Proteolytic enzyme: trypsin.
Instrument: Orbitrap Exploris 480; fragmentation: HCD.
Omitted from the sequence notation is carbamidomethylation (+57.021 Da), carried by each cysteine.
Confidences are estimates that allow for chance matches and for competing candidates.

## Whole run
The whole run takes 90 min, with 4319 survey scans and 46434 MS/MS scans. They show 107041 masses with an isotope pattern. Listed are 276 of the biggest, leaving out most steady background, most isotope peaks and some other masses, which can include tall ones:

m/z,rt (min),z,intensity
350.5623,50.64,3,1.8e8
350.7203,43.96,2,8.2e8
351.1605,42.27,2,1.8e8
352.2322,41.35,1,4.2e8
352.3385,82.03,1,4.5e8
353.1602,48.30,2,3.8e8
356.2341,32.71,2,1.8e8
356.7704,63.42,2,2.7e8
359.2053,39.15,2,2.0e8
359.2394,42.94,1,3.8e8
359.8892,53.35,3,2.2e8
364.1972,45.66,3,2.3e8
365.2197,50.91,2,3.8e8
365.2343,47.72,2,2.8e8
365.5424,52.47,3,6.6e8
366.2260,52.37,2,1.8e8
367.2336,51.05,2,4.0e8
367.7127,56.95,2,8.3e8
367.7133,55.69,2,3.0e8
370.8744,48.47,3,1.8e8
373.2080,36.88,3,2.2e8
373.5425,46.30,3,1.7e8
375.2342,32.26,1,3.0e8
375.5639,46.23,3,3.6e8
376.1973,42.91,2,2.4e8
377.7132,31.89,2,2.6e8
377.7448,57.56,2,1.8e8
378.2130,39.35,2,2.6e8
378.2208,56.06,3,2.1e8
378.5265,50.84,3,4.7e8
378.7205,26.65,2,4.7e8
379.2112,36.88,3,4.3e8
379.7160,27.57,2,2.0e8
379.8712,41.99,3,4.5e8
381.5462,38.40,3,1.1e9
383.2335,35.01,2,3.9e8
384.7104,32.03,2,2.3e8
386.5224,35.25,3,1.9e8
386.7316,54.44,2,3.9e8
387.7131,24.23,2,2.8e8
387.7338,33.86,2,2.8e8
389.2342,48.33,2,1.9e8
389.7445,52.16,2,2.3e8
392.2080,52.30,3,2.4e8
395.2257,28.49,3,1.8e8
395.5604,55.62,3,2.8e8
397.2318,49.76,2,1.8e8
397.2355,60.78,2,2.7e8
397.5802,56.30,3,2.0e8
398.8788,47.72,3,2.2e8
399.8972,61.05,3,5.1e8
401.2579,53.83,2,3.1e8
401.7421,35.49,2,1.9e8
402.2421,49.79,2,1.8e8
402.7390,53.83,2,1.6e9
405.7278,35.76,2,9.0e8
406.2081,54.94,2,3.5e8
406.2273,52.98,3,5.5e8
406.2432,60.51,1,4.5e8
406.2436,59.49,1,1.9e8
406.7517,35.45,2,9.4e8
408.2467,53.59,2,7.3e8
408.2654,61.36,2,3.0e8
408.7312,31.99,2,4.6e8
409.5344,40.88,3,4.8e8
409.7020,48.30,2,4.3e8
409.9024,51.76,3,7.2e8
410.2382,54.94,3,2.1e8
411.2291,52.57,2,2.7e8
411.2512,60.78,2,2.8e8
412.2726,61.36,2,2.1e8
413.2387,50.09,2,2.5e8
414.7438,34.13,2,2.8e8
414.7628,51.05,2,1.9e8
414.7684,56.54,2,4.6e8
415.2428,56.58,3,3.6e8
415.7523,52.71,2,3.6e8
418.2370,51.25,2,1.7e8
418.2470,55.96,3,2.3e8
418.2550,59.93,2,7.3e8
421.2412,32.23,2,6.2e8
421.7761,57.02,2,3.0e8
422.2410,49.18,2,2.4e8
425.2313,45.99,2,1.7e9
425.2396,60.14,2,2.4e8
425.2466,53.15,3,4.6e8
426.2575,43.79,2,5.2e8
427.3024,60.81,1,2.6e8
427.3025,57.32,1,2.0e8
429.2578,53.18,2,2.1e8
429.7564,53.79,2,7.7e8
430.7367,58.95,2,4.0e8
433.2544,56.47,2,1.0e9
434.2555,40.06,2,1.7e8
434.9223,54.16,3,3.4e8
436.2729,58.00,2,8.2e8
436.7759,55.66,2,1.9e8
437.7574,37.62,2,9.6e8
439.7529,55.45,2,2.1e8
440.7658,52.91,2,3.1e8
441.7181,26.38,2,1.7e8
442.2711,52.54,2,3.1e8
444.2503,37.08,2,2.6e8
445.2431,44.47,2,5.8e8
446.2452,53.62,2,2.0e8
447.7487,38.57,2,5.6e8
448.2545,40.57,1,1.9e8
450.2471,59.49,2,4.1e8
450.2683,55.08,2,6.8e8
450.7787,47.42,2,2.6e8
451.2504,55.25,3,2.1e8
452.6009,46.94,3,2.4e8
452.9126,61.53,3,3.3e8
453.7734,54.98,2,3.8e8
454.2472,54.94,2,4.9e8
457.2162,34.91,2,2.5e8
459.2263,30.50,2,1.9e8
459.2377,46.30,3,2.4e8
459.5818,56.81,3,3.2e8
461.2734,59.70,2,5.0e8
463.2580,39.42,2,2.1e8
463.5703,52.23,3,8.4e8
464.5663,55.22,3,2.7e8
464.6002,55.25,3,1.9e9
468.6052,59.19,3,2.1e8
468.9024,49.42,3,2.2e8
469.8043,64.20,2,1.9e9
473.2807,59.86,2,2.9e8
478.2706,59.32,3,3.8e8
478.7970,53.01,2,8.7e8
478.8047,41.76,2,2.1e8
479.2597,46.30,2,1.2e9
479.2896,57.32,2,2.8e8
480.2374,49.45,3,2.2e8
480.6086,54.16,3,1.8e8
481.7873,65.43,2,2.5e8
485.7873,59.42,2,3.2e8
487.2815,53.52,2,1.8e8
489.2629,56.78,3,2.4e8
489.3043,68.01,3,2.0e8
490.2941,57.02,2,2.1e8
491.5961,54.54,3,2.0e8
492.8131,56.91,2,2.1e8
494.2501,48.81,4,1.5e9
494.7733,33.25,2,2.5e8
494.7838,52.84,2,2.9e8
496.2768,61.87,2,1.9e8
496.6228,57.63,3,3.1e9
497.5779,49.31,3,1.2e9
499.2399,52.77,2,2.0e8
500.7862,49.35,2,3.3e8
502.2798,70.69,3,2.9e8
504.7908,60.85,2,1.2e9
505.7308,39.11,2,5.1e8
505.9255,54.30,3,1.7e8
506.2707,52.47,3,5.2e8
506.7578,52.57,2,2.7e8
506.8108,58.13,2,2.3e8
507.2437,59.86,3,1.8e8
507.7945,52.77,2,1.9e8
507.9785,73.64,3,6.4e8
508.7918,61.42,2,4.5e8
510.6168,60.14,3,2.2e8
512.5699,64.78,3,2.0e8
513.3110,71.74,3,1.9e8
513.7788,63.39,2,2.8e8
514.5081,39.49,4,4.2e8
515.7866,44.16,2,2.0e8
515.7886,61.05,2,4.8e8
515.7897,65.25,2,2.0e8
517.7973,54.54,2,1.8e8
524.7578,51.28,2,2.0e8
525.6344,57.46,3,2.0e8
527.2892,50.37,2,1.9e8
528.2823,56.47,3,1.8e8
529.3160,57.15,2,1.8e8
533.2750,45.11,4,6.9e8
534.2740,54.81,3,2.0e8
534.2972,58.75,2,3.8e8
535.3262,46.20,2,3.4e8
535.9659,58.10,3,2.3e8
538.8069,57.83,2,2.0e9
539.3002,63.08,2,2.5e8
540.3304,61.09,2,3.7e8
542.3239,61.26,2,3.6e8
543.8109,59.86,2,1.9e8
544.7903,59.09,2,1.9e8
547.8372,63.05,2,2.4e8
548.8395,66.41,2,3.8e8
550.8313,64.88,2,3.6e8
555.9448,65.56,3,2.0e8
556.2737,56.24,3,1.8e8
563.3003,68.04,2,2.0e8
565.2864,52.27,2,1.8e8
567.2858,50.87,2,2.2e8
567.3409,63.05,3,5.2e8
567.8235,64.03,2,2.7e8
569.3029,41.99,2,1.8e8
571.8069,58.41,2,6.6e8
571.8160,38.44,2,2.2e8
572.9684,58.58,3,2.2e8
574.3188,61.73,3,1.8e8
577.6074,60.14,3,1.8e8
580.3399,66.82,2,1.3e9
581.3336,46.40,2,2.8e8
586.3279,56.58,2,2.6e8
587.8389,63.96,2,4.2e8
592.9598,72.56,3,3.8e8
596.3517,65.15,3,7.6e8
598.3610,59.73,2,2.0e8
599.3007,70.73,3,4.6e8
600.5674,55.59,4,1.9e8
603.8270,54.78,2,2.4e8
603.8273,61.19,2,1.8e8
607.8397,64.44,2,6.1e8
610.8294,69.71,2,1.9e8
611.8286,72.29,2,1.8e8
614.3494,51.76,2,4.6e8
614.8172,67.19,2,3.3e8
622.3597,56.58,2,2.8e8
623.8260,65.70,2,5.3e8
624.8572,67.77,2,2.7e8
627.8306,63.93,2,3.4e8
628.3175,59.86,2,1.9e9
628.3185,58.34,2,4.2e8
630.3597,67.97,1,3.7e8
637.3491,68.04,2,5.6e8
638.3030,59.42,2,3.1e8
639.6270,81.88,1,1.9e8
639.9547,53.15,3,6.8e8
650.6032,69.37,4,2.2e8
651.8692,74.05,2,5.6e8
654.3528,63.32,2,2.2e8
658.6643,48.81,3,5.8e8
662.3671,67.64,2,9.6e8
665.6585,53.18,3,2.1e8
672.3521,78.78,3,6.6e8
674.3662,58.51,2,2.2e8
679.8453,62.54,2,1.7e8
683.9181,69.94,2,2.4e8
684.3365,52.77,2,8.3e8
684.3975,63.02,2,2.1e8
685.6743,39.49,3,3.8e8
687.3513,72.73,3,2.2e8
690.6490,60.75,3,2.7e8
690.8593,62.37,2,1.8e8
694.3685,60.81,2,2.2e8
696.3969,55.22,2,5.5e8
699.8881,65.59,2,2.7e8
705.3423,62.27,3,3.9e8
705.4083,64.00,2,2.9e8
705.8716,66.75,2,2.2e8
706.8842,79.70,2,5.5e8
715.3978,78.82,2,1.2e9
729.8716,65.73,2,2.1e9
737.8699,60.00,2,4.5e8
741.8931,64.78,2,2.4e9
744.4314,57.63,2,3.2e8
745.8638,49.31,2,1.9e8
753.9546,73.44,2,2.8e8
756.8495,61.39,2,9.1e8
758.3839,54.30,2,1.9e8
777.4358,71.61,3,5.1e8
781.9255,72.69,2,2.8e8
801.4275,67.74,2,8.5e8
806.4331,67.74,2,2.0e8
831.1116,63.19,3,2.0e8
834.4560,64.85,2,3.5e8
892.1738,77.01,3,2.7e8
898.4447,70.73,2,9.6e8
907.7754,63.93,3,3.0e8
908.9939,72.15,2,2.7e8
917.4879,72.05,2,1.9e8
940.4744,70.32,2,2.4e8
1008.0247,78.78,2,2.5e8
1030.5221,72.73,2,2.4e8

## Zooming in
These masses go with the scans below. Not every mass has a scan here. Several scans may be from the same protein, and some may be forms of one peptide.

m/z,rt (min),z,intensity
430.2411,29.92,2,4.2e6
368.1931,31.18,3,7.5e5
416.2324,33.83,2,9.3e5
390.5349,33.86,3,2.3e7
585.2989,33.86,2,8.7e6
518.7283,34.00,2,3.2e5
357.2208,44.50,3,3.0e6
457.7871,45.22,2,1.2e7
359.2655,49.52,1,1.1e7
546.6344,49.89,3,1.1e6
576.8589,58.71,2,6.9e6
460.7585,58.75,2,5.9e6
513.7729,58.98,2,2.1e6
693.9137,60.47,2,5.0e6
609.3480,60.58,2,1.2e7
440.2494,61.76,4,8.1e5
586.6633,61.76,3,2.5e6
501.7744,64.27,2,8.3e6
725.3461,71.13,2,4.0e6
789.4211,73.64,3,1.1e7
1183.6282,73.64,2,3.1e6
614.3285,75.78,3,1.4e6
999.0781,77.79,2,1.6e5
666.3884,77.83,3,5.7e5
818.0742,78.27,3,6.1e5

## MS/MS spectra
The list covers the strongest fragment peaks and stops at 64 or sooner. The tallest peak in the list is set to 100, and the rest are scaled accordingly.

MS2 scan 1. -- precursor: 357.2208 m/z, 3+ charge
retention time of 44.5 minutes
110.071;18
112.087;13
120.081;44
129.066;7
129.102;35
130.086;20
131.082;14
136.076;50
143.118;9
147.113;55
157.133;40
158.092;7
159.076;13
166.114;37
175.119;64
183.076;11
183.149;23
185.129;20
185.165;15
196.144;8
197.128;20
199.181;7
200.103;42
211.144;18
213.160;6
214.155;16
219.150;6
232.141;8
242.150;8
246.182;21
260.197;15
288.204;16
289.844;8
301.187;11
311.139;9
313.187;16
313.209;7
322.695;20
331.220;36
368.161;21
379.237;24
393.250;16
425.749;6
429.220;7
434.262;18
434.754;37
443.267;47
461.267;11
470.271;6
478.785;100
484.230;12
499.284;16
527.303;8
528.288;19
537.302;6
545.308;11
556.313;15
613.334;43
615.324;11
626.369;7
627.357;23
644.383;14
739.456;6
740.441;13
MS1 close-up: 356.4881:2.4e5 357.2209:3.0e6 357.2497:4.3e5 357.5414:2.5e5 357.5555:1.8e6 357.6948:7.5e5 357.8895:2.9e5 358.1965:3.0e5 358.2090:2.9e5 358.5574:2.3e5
Putative peptide: LAQRIINNK (confidence 0.99)
Interpreted peaks:
immonium R-NH3 112.09
y1-H2O 129.10
y1-NH3 130.09
y2++ 131.08
y1 147.11
a2 157.13
b2 185.13
y5++ 301.19
b3 313.19
y6++ 379.24
y7-NH3++ 434.75
y7++ 443.27
y8-NH3++ 470.27
y8++ 478.79
y6-NH3 740.44

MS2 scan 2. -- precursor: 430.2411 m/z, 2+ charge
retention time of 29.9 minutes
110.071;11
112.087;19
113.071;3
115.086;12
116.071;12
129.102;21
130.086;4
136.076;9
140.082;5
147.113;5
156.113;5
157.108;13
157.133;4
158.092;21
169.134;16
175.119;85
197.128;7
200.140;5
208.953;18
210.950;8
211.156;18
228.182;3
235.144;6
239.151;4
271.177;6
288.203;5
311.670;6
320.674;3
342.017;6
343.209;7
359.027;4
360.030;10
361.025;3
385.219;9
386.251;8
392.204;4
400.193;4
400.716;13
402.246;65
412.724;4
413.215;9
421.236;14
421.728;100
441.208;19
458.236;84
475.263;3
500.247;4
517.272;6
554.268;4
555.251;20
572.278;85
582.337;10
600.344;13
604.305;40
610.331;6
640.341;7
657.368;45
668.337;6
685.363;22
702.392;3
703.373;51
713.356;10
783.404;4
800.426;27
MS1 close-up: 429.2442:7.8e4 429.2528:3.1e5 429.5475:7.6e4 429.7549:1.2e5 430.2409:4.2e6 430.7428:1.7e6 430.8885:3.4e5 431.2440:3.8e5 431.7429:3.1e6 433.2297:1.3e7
Putative peptide: RVSDNIR (confidence 0.99)
Interpreted peaks:
immonium R-NH3 112.09
y1-H2O 157.11
y1-NH3 158.09
y1 175.12
a2 228.18
b2-NH3 239.15
y2-NH3 271.18
y2 288.20
b3 343.21
y3-NH3 385.22
y3 402.25
precursor-H2O++ 421.24
precursor-NH3++ 421.73
b4-NH3 441.21
b4 458.24
y4-NH3 500.25
y4 517.27
b5-H2O 554.27
b5-NH3 555.25
b5 572.28
y5 604.31
a6 657.37
b6-NH3 668.34
b6 685.36
y6 703.37

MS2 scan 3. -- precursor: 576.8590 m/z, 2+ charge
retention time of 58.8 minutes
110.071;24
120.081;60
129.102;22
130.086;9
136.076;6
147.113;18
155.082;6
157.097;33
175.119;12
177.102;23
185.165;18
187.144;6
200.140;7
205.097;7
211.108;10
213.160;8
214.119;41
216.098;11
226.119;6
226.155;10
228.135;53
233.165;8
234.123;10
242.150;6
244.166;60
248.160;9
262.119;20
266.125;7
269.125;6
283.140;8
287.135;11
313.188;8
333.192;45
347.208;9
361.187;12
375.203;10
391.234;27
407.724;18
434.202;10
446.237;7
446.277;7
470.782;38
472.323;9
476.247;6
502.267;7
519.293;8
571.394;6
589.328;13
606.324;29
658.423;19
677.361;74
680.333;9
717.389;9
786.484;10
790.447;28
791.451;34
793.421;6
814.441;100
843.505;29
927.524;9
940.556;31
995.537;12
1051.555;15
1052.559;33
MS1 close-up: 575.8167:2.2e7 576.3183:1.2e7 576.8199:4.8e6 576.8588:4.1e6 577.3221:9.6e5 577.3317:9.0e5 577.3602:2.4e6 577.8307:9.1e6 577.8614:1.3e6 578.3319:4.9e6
Putative peptide: VLPGQSVLLAR (confidence 0.90)
Interpreted peaks:
y1 175.12
a2 185.17
b2 213.16
y9++ 470.78
y4 472.32
y5 571.39
y6 658.42
y7 786.48
y8 843.51
y9 940.56

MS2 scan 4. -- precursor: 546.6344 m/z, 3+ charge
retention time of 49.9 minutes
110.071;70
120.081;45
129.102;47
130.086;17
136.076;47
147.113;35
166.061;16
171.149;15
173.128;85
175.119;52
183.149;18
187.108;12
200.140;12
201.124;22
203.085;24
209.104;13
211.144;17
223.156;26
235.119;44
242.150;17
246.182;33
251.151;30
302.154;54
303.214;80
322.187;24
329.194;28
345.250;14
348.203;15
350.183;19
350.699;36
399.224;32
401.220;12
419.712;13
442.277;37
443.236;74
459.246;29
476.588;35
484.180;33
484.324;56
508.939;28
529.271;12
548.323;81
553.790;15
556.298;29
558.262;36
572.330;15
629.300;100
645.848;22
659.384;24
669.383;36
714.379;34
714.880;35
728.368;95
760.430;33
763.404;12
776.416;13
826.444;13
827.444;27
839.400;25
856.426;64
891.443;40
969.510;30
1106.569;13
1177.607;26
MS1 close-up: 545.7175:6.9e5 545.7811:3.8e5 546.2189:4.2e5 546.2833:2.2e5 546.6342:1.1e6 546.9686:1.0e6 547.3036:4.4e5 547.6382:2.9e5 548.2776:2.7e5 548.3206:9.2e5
Putative peptide: LPHIAHIQVADNPGR (confidence 0.99)
Interpreted peaks:
immonium H 110.07
y1 175.12
a2 183.15
b2 211.14
int. HIA 322.19
y3 329.19
b3 348.20
y8-H2O++ 419.71
y4 443.24
int. HIAH 459.25
y13+++ 476.59
y14+++ 508.94
y10++ 553.79
int. PHIAH 556.30
y5 558.26
y6 629.30
y12++ 645.85
b6 669.38
y13++ 714.38
y13++ iso1 714.88
y7 728.37
y8-NH3 839.40
y8 856.43
y9 969.51
y10 1106.57
y11 1177.61

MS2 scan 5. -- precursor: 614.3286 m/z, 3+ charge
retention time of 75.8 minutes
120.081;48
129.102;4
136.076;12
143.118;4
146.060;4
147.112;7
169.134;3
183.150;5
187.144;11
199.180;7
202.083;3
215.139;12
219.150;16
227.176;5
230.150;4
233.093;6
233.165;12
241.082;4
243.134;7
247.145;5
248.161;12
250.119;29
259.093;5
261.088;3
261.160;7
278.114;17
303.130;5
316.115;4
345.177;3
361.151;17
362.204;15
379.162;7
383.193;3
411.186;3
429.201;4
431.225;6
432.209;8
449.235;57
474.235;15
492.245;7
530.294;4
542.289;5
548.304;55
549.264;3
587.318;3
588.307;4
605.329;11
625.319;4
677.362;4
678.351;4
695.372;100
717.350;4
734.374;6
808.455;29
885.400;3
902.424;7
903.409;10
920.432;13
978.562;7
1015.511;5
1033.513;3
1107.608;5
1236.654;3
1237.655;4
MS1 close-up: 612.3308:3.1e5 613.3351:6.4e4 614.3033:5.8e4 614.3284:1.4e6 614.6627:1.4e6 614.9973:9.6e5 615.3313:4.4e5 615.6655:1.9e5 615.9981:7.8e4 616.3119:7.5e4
Putative peptide: NYTLLEEGLIFVSNTK (confidence 0.99)
Interpreted peaks:
immonium F 120.08
y1-H2O 129.10
immonium Y 136.08
y1 147.11
int. TL-CO 187.14
int. LL-CO 199.18
int. SN 202.08
int. TL 215.14
int. FV-CO 219.15
int. LL 227.18
y2-H2O 230.15
int. IF-CO 233.17
int. EE-H2O 241.08
int. LE 243.13
int. FV 247.15
y2 248.16
a2 250.12
int. EE 259.09
b2-NH3 261.09
int. IF 261.16
b2 278.11
int. SNT 303.13
int. EEG 316.12
y3-NH3 345.18
b3-H2O 361.15
y3 362.20
b3 379.16
int. LEEG 429.20
y4-H2O 431.23
y4-NH3 432.21
y4 449.24
b4-H2O 474.24
b4 492.25
y5-H2O 530.29
y5 548.30
b5-H2O 587.32
b5-NH3 588.31
b5 605.33
y6-H2O 677.36
y6-NH3 678.35
y6 695.37
b6-NH3 717.35
b6 734.37
y7 808.46
b8-H2O 902.42
b8-NH3 903.41
b8 920.43
y9 978.56
b9-H2O 1015.51
b9 1033.51
y10 1107.61
y11 1236.65
y11 iso1 1237.66

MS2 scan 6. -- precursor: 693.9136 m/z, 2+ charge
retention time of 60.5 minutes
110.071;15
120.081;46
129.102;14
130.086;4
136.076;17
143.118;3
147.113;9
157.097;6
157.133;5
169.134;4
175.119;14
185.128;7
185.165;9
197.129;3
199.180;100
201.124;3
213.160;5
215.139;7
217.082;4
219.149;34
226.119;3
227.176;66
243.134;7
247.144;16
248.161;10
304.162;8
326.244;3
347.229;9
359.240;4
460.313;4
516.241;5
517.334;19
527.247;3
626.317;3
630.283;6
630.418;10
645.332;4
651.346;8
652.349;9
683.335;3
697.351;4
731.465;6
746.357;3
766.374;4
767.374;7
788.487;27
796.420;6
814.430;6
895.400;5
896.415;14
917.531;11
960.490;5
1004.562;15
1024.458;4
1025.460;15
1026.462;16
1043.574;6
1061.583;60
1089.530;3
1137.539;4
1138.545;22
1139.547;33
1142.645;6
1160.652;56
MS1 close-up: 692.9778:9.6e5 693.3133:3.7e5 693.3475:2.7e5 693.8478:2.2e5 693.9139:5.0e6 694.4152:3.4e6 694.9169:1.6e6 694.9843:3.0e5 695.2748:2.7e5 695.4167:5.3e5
Putative peptide: IIVGSEGTLGLVTK (confidence 0.99)
Interpreted peaks:
y1-H2O 129.10
y1-NH3 130.09
y1 147.11
int. VG 157.10
int. IV-CO 185.17
int. TL-H2O 197.13
a2 199.18
int. VT 201.12
int. IV 213.16
int. TL 215.14
int. SE 217.08
b2 227.18
y2 248.16
b3 326.24
y3 347.23
y4 460.31
y5 517.33
y6 630.42
y7 731.47
y8 788.49
y9 917.53
y10 1004.56
y11-H2O 1043.57
y11 1061.58
y12-H2O 1142.65
y12 1160.65

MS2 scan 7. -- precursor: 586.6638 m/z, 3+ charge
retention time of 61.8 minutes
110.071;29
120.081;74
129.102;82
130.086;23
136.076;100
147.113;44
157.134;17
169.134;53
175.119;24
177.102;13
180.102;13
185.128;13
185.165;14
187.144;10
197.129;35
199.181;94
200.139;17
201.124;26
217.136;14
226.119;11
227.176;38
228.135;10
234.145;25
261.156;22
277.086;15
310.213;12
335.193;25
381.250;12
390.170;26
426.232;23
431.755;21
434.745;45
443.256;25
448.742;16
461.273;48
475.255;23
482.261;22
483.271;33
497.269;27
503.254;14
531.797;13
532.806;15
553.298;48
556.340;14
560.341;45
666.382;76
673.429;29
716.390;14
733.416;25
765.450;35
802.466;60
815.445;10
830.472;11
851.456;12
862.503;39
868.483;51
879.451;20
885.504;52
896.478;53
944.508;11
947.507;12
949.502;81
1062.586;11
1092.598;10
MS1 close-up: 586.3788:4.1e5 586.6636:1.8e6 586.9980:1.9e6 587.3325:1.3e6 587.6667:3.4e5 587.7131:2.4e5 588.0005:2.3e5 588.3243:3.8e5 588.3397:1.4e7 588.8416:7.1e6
Putative peptide: KFRPFGYPVIAFTSK (confidence 0.99)
Interpreted peaks:
immonium F 120.08
y1-H2O 129.10
y1-NH3 130.09
immonium Y 136.08
y1 147.11
y2 234.15
int. PVI 310.21
y3 335.19
int. PVIA 381.25
y8++ 431.76
b7++ 448.74
y4 482.26
b8++ 497.27
y5 553.30
y6 666.38
b6-NH3 716.39
b6 733.42
y7 765.45
y14++ 815.45
y8 862.50
a7 868.48
b7-NH3 879.45
b7 896.48
b9 1092.60

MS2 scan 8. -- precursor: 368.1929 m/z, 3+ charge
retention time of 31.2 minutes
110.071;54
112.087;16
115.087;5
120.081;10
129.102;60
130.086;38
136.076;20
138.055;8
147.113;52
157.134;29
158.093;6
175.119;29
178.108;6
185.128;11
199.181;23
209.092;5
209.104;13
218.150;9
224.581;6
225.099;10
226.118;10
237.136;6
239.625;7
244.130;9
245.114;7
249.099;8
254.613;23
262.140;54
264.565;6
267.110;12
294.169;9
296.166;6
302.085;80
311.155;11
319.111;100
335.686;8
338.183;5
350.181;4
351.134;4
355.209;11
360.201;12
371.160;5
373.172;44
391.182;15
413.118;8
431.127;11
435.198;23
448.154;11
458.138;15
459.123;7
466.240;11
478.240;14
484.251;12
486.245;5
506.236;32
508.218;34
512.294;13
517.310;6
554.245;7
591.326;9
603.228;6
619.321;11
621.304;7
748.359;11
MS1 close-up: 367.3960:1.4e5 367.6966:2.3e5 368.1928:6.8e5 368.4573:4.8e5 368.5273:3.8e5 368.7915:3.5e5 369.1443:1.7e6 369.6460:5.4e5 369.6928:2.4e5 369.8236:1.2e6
Putative peptide: YRDALEHAK (confidence 0.99)
Interpreted peaks:
immonium H 110.07
immonium R-NH3 112.09
y1-H2O 129.10
y1-NH3 130.09
immonium Y 136.08
y1 147.11
y3++ 178.11
y2 218.15
y3-NH3 338.18
y3 355.21
b3 435.20
y4-H2O 466.24
a4 478.24
y4 484.25
b4 506.24
a5 591.33
b5 619.32
b6 748.36

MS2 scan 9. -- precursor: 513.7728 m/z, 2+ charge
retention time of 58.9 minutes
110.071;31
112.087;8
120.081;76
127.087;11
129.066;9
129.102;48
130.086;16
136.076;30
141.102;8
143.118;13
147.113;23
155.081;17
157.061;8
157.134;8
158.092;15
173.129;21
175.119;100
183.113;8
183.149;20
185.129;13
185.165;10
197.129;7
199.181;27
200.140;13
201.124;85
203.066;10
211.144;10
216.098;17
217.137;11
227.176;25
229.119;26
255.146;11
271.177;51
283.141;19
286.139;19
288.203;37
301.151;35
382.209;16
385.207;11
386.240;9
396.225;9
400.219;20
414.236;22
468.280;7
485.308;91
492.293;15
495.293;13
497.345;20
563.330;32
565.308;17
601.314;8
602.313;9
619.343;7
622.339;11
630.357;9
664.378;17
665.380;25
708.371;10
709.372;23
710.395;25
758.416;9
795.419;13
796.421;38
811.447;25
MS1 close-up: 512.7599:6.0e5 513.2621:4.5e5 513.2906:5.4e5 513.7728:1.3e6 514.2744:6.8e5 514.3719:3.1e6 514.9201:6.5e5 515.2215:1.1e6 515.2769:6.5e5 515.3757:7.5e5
Putative peptide: TNTFAAVFR (confidence 0.99)
Interpreted peaks:
immonium R-NH3 112.09
immonium F 120.08
y1-NH3 158.09
y1 175.12
b2 216.10
y4 492.29
y5 563.33
y6 710.40
y7 811.45

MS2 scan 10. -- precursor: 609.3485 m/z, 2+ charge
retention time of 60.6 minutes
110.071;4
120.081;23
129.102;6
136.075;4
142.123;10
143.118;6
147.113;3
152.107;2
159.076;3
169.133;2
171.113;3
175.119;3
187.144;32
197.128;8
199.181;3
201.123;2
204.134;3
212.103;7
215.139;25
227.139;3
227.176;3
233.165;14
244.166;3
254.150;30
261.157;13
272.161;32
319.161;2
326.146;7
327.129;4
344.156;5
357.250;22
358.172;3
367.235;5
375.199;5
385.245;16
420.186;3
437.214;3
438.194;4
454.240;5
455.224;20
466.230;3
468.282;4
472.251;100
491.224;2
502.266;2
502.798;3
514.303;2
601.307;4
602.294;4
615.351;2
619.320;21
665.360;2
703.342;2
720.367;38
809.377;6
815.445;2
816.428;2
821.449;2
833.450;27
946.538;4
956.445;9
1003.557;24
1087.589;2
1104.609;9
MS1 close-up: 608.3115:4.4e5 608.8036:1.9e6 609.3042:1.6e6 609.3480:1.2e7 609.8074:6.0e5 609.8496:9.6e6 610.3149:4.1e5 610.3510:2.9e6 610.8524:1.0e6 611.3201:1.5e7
Putative peptide: ITGLITFPNNK (confidence 0.99)
Interpreted peaks:
immonium F 120.08
y1-H2O 129.10
int. GL-CO 143.12
y1 147.11
int. TG 159.08
int. GL 171.11
a2 187.14
b2-H2O 197.13
int. LI-CO 199.18
int. PN 212.10
b2 215.14
int. LI 227.18
a3 244.17
b3-H2O 254.15
y2 261.16
b3 272.16
int. PNN 326.15
a4 357.25
y3-NH3 358.17
b4-H2O 367.24
y3 375.20
b4 385.25
y4-H2O 454.24
y4-NH3 455.22
y4 472.25
y5-NH3 602.29
y5 619.32
y6-NH3 703.34
y6 720.37
y7-H2O 815.45
y7-NH3 816.43
y7 833.45
y8 946.54
y9 1003.56
y10 1104.61
Another precursor seems to contribute: LFFSQQFDGK [z=2] - y2 204.13, y3 319.16, y4 466.23, y7 809.38, y8 956.45

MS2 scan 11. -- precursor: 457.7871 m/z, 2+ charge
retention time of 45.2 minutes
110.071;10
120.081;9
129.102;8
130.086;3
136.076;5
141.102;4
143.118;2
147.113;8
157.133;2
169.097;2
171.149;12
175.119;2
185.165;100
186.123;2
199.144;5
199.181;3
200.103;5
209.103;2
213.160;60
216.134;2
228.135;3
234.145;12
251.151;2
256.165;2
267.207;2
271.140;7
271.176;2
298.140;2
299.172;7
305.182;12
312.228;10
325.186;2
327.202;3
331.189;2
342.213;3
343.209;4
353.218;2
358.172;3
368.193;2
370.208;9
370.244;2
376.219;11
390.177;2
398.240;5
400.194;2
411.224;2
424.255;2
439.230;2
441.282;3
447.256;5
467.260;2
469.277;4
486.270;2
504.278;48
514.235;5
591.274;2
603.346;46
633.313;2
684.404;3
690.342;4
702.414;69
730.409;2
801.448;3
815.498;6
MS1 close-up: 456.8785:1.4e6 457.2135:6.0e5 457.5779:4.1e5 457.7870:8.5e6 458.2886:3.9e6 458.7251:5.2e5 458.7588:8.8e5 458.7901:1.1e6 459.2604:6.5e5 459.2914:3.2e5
Putative peptide: VIVVGAAASK (confidence 0.99)
Interpreted peaks:
y1-H2O 129.10
y1-NH3 130.09
y1 147.11
int. VV-CO 171.15
a2 185.17
int. VV 199.14
int. GAA 200.10
b2 213.16
y2-H2O 216.13
int. VGA 228.14
y2 234.15
int. VVG 256.17
int. GAAA 271.14
int. VGAA 299.17
y3 305.18
b3 312.23
int. VVGA 327.20
y4 376.22
y5 447.26
y6-H2O 486.27
y6 504.28
y7 603.35
y8-H2O 684.40
y8 702.41
y9 815.50

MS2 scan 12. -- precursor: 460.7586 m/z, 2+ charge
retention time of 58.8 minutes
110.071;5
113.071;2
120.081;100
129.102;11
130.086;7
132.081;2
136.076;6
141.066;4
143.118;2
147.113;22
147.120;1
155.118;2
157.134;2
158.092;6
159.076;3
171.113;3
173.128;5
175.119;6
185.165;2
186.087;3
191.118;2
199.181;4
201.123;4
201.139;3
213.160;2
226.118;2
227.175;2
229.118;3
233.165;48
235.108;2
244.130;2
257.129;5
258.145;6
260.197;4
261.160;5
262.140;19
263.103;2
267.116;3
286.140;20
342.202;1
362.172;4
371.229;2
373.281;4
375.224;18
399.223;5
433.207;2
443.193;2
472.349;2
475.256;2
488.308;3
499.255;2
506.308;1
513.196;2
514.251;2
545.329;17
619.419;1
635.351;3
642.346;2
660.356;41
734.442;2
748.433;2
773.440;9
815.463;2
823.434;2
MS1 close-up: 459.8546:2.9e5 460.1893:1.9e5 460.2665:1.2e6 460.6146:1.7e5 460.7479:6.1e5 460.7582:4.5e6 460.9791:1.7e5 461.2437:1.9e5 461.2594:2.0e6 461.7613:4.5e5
Putative peptide: DGIFILDK (confidence 0.95)
Interpreted peaks:
immonium F 120.08
y1-H2O 129.10
y1-NH3 130.09
int. GI-CO 143.12
y1 147.11
int. GI 171.11
int. IL-CO 199.18
int. LD-CO 201.12
int. IL 227.18
int. LD 229.12
int. IF-CO 233.17
y2-H2O 244.13
a3 258.15
int. IF 261.16
y2 262.14
b3 286.14
int. ILD 342.20
y3 375.22
b4 433.21
y4 488.31
Another precursor seems to contribute: NADFVLIK [z=2] - b2 186.09, y2 260.20, y3 373.28, y4 472.35, y5 619.42, y6 734.44

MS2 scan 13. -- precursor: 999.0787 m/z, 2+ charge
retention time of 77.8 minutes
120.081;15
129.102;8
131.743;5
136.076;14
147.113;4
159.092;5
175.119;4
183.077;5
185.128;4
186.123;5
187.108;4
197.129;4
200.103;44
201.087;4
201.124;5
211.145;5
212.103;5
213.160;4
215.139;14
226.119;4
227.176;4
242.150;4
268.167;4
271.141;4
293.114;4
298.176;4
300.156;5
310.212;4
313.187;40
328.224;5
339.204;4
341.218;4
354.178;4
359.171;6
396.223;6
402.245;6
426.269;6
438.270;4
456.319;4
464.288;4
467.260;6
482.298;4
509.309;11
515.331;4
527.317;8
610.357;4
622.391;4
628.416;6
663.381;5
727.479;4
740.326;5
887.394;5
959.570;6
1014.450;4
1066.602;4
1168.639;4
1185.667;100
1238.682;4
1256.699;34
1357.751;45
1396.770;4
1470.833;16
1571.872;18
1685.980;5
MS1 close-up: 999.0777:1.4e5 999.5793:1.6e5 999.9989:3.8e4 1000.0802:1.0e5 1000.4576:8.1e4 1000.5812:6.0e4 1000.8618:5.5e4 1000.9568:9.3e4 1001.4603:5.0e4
Putative peptide: AQLLTLTAPEMTVLLGGLR (confidence 0.99)
Interpreted peaks:
y1 175.12
b2-NH3 183.08
int. LT-H2O 197.13
b2 200.10
int. TV 201.12
int. VL 213.16
int. LT 215.14
int. LL 227.18
int. QL 242.15
int. LLT-H2O 310.21
b3 313.19
int. LLT 328.22
int. LLGG 341.22
y4 402.25
b4 426.27
b5-H2O 509.31
y5 515.33
b5 527.32
b6-H2O 622.39
y6 628.42
y7 727.48
y9 959.57
y11-NH3 1168.64
y11 1185.67
y12-H2O 1238.68
y12 1256.70
y13 1357.75
y14 1470.83
y15 1571.87

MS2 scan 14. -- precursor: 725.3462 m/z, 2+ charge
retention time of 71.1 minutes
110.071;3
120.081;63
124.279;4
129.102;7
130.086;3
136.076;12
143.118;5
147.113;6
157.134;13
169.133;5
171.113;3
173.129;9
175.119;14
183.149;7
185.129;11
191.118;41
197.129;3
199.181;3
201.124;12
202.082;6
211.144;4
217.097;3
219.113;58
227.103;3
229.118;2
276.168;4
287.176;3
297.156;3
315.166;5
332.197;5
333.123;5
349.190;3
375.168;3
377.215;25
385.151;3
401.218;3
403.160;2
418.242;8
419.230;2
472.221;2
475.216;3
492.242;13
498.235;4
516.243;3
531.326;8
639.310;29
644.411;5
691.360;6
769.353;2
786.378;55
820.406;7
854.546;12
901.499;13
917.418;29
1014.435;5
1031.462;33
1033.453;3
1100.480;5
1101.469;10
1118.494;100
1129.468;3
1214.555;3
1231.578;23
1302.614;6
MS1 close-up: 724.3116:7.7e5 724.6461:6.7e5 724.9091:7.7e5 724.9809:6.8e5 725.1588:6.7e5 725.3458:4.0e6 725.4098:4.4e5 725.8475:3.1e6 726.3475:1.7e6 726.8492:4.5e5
Putative peptide: FAISNMFFDTTR (confidence 0.99)
Interpreted peaks:
immonium F 120.08
int. AI-CO 157.13
int. IS-CO 173.13
y1 175.12
int. AI 185.13
a2 191.12
int. IS 201.12
int. SN 202.08
b2 219.11
y2 276.17
int. ISN-H2O 297.16
int. ISN 315.17
b3 332.20
int. SNM 333.12
y3 377.22
b4-H2O 401.22
b4 419.23
y4-NH3 475.22
y4 492.24
y5 639.31
y6-NH3 769.35
y6 786.38
y7 917.42
y8-NH3 1014.44
y8 1031.46
y9-H2O 1100.48
y9-NH3 1101.47
y9 1118.49
y10-NH3 1214.56
y10 1231.58
y11 1302.61

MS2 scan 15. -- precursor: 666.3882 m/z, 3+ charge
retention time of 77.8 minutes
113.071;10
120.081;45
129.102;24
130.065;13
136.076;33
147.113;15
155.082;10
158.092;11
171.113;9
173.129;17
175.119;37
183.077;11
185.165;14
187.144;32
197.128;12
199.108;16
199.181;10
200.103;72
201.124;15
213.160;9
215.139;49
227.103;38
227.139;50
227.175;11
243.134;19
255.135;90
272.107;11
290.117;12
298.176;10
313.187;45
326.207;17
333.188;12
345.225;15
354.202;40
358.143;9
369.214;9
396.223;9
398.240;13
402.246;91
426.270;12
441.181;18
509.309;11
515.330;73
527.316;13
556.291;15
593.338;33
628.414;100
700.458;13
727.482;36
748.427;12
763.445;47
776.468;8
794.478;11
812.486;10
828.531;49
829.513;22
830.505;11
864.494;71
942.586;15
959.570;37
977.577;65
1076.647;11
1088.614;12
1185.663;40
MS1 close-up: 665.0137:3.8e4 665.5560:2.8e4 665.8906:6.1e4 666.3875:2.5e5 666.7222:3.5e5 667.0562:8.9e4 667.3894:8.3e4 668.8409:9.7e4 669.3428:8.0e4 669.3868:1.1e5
Same neutral mass as scan 13, in a different charge state and at about the same time. The peaks in common include scan 13's b5, y1, y4, y5, y6, y7, y9 and y11.
Putative peptide: AQLLTLTAPEMTVLLGGLR (confidence 0.99)
Interpreted peaks:
y1-NH3 158.09
int. LG 171.11
int. TV-CO 173.13
y1 175.12
b2-NH3 183.08
int. VL-CO 185.17
int. LT-CO 187.14
int. LT-H2O 197.13
int. PE-CO 199.11
int. LL-CO 199.18
b2 200.10
int. TV 201.12
int. VL 213.16
int. LT 215.14
int. PE 227.10
int. LL 227.18
b3 313.19
y3 345.23
int. PEM 358.14
y4 402.25
b4 426.27
b5-H2O 509.31
y5 515.33
b5 527.32
y11++ 593.34
y6 628.41
y7 727.48
b8-H2O 794.48
b8 812.49
y8 828.53
y9 959.57
y10 1088.61
y11 1185.66

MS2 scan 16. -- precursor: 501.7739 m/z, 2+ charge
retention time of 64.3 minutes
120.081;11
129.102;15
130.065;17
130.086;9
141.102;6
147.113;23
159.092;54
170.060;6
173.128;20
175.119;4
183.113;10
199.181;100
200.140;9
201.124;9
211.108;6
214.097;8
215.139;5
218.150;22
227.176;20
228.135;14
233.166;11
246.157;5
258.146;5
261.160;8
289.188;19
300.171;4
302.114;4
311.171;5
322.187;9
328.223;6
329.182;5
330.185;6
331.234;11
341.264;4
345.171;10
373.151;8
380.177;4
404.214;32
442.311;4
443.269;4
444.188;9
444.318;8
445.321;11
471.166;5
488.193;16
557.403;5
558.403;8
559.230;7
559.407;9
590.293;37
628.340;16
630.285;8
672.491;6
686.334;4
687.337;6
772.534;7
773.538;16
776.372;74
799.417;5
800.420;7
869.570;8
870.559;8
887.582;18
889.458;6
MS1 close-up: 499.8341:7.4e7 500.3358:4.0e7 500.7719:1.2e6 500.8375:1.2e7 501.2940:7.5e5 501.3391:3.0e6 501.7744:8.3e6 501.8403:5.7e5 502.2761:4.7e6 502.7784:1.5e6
Putative peptide: LIWWDAAK (confidence 0.99)
Interpreted peaks:
y1-H2O 129.10
y1-NH3 130.09
y1 147.11
immonium W 159.09
a2 199.18
y2-H2O 200.14
y2-NH3 201.12
y2 218.15
b2 227.18
y3 289.19
int. IW 300.17
int. WD 302.11
int. WDA 373.15
y6-NH3++ 380.18
y4 404.21
int. WDAA 444.19
int. WWD 488.19
int. WWDA 559.23
y5 590.29
y6 776.37
y7 889.46

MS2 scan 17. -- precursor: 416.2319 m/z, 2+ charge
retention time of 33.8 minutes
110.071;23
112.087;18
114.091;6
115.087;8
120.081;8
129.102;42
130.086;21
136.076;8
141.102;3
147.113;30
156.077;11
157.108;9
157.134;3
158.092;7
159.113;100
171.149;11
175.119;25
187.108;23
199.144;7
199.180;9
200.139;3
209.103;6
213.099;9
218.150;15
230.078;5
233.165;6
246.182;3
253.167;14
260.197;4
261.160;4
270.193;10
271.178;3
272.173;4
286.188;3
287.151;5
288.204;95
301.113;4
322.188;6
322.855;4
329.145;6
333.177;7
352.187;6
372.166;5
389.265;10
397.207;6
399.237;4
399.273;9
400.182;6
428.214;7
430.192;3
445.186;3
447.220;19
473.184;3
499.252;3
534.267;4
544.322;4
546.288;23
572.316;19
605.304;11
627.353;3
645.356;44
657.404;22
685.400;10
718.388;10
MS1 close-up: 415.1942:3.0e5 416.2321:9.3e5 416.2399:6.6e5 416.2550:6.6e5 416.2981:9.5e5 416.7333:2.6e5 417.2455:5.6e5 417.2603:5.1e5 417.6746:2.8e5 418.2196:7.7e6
Putative peptide: SVVVNDAK (confidence 0.99)
Interpreted peaks:
y1-H2O 129.10
y1-NH3 130.09
y1 147.11
a2 159.11
b2 187.11
y2-H2O 200.14
y2 218.15
int. NDA 301.11
int. VND 329.15
y3 333.18
int. VNDA 400.18
int. VVND 428.21
y4-NH3 430.19
y4 447.22
y5 546.29
y6 645.36

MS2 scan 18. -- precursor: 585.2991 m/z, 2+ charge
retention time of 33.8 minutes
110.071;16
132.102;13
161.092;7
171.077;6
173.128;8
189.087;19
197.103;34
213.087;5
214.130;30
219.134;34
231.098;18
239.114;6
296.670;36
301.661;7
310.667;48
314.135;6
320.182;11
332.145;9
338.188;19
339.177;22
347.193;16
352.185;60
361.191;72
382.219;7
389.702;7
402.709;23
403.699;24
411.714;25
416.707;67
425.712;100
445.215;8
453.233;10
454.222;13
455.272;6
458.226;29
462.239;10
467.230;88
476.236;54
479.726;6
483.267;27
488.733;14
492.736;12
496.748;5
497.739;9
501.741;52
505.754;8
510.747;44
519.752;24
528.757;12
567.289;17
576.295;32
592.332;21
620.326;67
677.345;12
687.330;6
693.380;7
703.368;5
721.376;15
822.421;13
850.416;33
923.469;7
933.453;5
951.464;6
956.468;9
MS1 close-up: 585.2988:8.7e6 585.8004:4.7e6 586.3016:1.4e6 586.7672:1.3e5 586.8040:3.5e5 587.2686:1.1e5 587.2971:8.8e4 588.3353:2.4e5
Putative peptide: GRPATHTETSI (confidence 0.99)
Interpreted peaks:
immonium H 110.07
y1 132.10
int. TS-CO 161.09
int. TS-H2O 171.08
int. TS 189.09
b2-NH3 197.10
int. TE-H2O 213.09
b2 214.13
y2 219.13
int. TE 231.10
int. TH 239.11
b6-H2O++ 301.66
b6++ 310.67
int. TET-H2O 314.14
y3 320.18
int. TET 332.15
b7-H2O++ 352.19
b7++ 361.19
b4 382.22
b8-H2O++ 416.71
b8++ 425.71
a5 455.27
b9-H2O++ 467.23
b9++ 476.24
b5 483.27
b10-H2O++ 510.75
b10++ 519.75
precursor-H2O++ 576.30
a6 592.33
b6 620.33
y6 687.33
a7 693.38
b7-H2O 703.37
b7 721.38
a8 822.42
b8 850.42
a9 923.47
b9-H2O 933.45
b9 951.46
y9 956.47

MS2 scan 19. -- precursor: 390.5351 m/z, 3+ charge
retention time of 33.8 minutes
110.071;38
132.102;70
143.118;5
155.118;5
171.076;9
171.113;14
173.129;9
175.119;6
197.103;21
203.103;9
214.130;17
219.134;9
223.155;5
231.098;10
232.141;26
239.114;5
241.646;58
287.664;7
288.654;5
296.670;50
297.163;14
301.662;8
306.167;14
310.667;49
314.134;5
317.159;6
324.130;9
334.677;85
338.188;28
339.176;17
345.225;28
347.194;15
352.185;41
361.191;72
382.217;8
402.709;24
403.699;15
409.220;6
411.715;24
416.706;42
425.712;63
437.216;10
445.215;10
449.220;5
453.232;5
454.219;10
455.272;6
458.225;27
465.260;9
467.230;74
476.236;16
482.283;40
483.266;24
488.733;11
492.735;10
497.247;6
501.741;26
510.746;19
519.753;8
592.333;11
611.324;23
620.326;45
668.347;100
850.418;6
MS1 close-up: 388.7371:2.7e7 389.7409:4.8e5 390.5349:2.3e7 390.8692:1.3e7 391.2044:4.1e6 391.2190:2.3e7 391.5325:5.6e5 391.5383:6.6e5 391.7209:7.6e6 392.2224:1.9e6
The same neutral mass as scan 18, in a different charge state and at about the same time. The peaks in common include scan 18's b6++, b7++, b8, b8++, b9++, b10++, y1 and y2.
Putative peptide: GRPATHTETSI (confidence 0.99)
Interpreted peaks:
immonium H 110.07
y1 132.10
b2-NH3 197.10
int. TE-CO 203.10
b2 214.13
y2 219.13
int. TE 231.10
int. TH 239.11
b6-H2O++ 301.66
b6++ 310.67
b7-H2O++ 352.19
b7++ 361.19
b4 382.22
b8-H2O++ 416.71
b8++ 425.71
y4 449.22
a5 455.27
b5-H2O 465.26
b9-H2O++ 467.23
b9++ 476.24
b5 483.27
b10-H2O++ 510.75
b10++ 519.75
a6 592.33
b6 620.33
b8 850.42

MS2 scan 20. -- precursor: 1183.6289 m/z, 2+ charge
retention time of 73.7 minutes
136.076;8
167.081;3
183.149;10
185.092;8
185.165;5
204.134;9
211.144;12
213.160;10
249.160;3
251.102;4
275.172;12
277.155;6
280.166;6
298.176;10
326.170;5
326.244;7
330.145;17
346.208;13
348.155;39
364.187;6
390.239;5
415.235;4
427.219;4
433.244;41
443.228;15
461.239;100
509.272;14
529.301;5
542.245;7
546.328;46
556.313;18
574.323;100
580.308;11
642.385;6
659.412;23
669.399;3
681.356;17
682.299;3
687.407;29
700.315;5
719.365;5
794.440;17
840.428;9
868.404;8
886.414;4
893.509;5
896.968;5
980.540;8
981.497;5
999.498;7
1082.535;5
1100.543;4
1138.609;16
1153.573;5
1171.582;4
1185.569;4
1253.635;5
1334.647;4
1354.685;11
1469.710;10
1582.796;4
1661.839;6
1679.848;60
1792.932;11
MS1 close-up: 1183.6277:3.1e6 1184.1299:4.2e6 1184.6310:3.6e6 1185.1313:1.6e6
Putative peptide: IPSYILPIDTDGTSVLTAYAAGK (confidence 0.99)
Interpreted peaks:
immonium Y 136.08
int. PS-H2O 167.08
a2 183.15
int. PS 185.09
int. VL-CO 185.17
y2 204.13
b2 211.14
int. VL 213.16
int. YI-CO 249.16
int. SY 251.10
y3 275.17
int. YI 277.16
b3-H2O 280.17
b3 298.18
int. PID 326.17
int. PSY-H2O 330.15
y4 346.21
int. PSY 348.16
int. SYI 364.19
int. YIL 390.24
int. PIDT 427.22
a4 433.24
b4-H2O 443.23
b4 461.24
y5 509.27
int. PIDTD 542.25
a5 546.33
b5-H2O 556.31
b5 574.32
y6 580.31
a6 659.41
b6-H2O 669.40
y7 681.36
b6 687.41
y8 794.44
y17++ 840.43
y9 893.51
y18++ 896.97
y10 980.54
y12 1138.61
y13 1253.64
y14 1354.69
y15 1469.71
y16 1582.80
y17-H2O 1661.84
y17 1679.85
y18 1792.93

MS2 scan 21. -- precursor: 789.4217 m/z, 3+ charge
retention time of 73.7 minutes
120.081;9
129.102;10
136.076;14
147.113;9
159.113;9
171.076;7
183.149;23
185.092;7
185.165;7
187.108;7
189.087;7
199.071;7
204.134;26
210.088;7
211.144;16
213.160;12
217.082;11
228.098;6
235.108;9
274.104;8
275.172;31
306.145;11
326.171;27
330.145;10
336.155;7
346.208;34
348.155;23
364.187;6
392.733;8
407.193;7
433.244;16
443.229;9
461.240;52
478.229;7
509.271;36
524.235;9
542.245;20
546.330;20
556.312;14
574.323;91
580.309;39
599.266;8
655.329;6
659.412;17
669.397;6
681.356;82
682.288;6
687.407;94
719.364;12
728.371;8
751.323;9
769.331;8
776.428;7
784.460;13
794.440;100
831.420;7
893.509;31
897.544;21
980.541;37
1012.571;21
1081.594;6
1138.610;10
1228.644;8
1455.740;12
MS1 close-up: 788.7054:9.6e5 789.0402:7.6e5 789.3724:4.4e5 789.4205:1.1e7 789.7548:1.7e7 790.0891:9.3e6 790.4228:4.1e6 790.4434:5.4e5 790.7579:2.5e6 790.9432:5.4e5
The same neutral mass as scan 20, in a different charge state and at about the same time. The peaks in common include that scan's y4, y5, y6, y7, y8, y9, y10 and y12.
Putative peptide: IPSYILPIDTDGTSVLTAYAAGK (confidence 0.99)
Interpreted peaks:
y1-H2O 129.10
immonium Y 136.08
y1 147.11
int. TS-H2O 171.08
a2 183.15
int. PS 185.09
int. VL-CO 185.17
y2-NH3 187.11
int. TS 189.09
int. DT-H2O 199.07
y2 204.13
b2 211.14
int. VL 213.16
int. DT 217.08
int. AY 235.11
int. TDG 274.10
y3 275.17
int. AYA 306.15
int. PID 326.17
int. PSY-H2O 330.15
int. TAY 336.16
y4 346.21
int. PSY 348.16
int. SYI 364.19
int. TAYA 407.19
a4 433.24
b4-H2O 443.23
b4 461.24
y5 509.27
int. PIDTD 542.25
a5 546.33
b5-H2O 556.31
b5 574.32
y6 580.31
int. PIDTDG 599.27
a6 659.41
b6-H2O 669.40
y7 681.36
b6 687.41
y8-H2O 776.43
b7 784.46
y8 794.44
y17-H2O++ 831.42
y9 893.51
b8 897.54
y10 980.54
b9 1012.57
y11 1081.59
y12 1138.61
b11 1228.64
b14-H2O 1455.74

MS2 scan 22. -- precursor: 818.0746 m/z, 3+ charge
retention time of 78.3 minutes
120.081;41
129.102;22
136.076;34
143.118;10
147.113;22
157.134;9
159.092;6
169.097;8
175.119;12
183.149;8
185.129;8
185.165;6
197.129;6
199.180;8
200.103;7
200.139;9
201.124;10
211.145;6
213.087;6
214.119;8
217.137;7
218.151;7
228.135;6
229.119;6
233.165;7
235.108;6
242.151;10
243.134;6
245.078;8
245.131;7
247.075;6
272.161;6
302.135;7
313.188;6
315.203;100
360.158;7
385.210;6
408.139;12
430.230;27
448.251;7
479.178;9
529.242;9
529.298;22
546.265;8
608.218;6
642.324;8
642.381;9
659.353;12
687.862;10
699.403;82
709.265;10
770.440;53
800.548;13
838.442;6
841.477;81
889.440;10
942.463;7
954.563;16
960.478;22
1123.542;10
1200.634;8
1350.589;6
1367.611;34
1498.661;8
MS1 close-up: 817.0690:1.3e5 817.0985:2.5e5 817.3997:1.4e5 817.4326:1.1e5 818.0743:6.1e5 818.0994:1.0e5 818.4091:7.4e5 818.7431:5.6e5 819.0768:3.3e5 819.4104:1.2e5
Putative peptide: GVGFNALTEAYEDMIAAGIVDPAK (confidence 0.99)
Interpreted peaks:
immonium F 120.08
a2 129.10
immonium Y 136.08
y1 147.11
int. AL-CO 157.13
int. PA 169.10
int. AL 185.13
int. AAG 200.10
y2-H2O 200.14
y2-NH3 201.12
int. DP 213.09
b3 214.12
int. MI-CO 217.14
y2 218.15
int. AY 235.11
int. AGI 242.15
int. ED 245.08
int. MI 245.13
int. DM 247.08
int. TEA 302.14
int. IAAG 313.19
y3 315.20
int. DMI 360.16
int. GIVD 385.21
int. YED 408.14
y4 430.23
int. AYED 479.18
b6-NH3 529.24
y5 529.30
b6 546.27
b7-NH3 642.32
y6 642.38
b7 659.35
y7 699.40
y8 770.44
y9 841.48
b9 889.44
b10-H2O 942.46
y10 954.56
b10 960.48
b11 1123.54
y12 1200.63
b13-NH3 1350.59
b13 1367.61
b14 1498.66

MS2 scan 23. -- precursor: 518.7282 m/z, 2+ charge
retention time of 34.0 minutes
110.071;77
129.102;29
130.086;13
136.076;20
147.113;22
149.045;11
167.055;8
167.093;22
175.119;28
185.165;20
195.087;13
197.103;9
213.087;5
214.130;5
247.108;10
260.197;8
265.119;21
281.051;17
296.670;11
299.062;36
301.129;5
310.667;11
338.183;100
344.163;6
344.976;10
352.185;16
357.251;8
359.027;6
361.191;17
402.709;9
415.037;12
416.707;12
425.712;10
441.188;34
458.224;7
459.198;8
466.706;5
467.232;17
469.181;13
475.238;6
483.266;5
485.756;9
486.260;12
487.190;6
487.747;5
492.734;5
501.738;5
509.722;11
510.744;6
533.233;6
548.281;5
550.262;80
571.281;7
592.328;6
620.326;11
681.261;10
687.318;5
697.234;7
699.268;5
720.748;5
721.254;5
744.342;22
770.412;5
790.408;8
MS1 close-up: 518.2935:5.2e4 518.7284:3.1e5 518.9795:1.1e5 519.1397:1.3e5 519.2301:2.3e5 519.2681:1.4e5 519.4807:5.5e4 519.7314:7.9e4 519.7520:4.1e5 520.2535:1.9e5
Putative peptide: EYGHPDYR (confidence 0.99)
Interpreted peaks:
immonium H 110.07
immonium Y 136.08
int. GH-CO 167.09
y1 175.12
int. GH 195.09
int. PD 213.09
a2 265.12
y2 338.18
y5++ 344.16
a4 459.20
b4-H2O 469.18
b4 487.19
precursor-H2O++ 509.72
y4-NH3 533.23
y4 550.26
b6-H2O 681.26
y5 687.32
b6 699.27
y6 744.34

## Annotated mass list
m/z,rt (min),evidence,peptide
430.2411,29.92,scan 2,RVSDNIR
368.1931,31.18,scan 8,YRDALEHAK
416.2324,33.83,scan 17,SVVVNDAK
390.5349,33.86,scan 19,GRPATHTETSI
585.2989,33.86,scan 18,GRPATHTETSI
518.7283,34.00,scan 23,EYGHPDYR
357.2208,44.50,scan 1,LAQRIINNK
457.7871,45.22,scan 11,VIVVGAAASK
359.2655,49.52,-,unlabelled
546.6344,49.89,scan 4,LPHIAHIQVADNPGR
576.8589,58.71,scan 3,VLPGQSVLLAR
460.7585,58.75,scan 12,DGIFILDK
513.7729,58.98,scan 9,TNTFAAVFR
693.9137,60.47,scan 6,IIVGSEGTLGLVTK
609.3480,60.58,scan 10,ITGLITFPNNK
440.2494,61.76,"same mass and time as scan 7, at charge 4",KFRPFGYPVIAFTSK
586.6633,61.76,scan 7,KFRPFGYPVIAFTSK
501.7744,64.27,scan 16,LIWWDAAK
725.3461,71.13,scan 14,FAISNMFFDTTR
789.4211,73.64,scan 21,IPSYILPIDTDGTSVLTAYAAGK
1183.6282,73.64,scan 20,IPSYILPIDTDGTSVLTAYAAGK
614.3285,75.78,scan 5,NYTLLEEGLIFVSNTK
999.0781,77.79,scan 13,AQLLTLTAPEMTVLLGGLR
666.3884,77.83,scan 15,AQLLTLTAPEMTVLLGGLR
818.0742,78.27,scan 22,GVGFNALTEAYEDMIAAGIVDPAK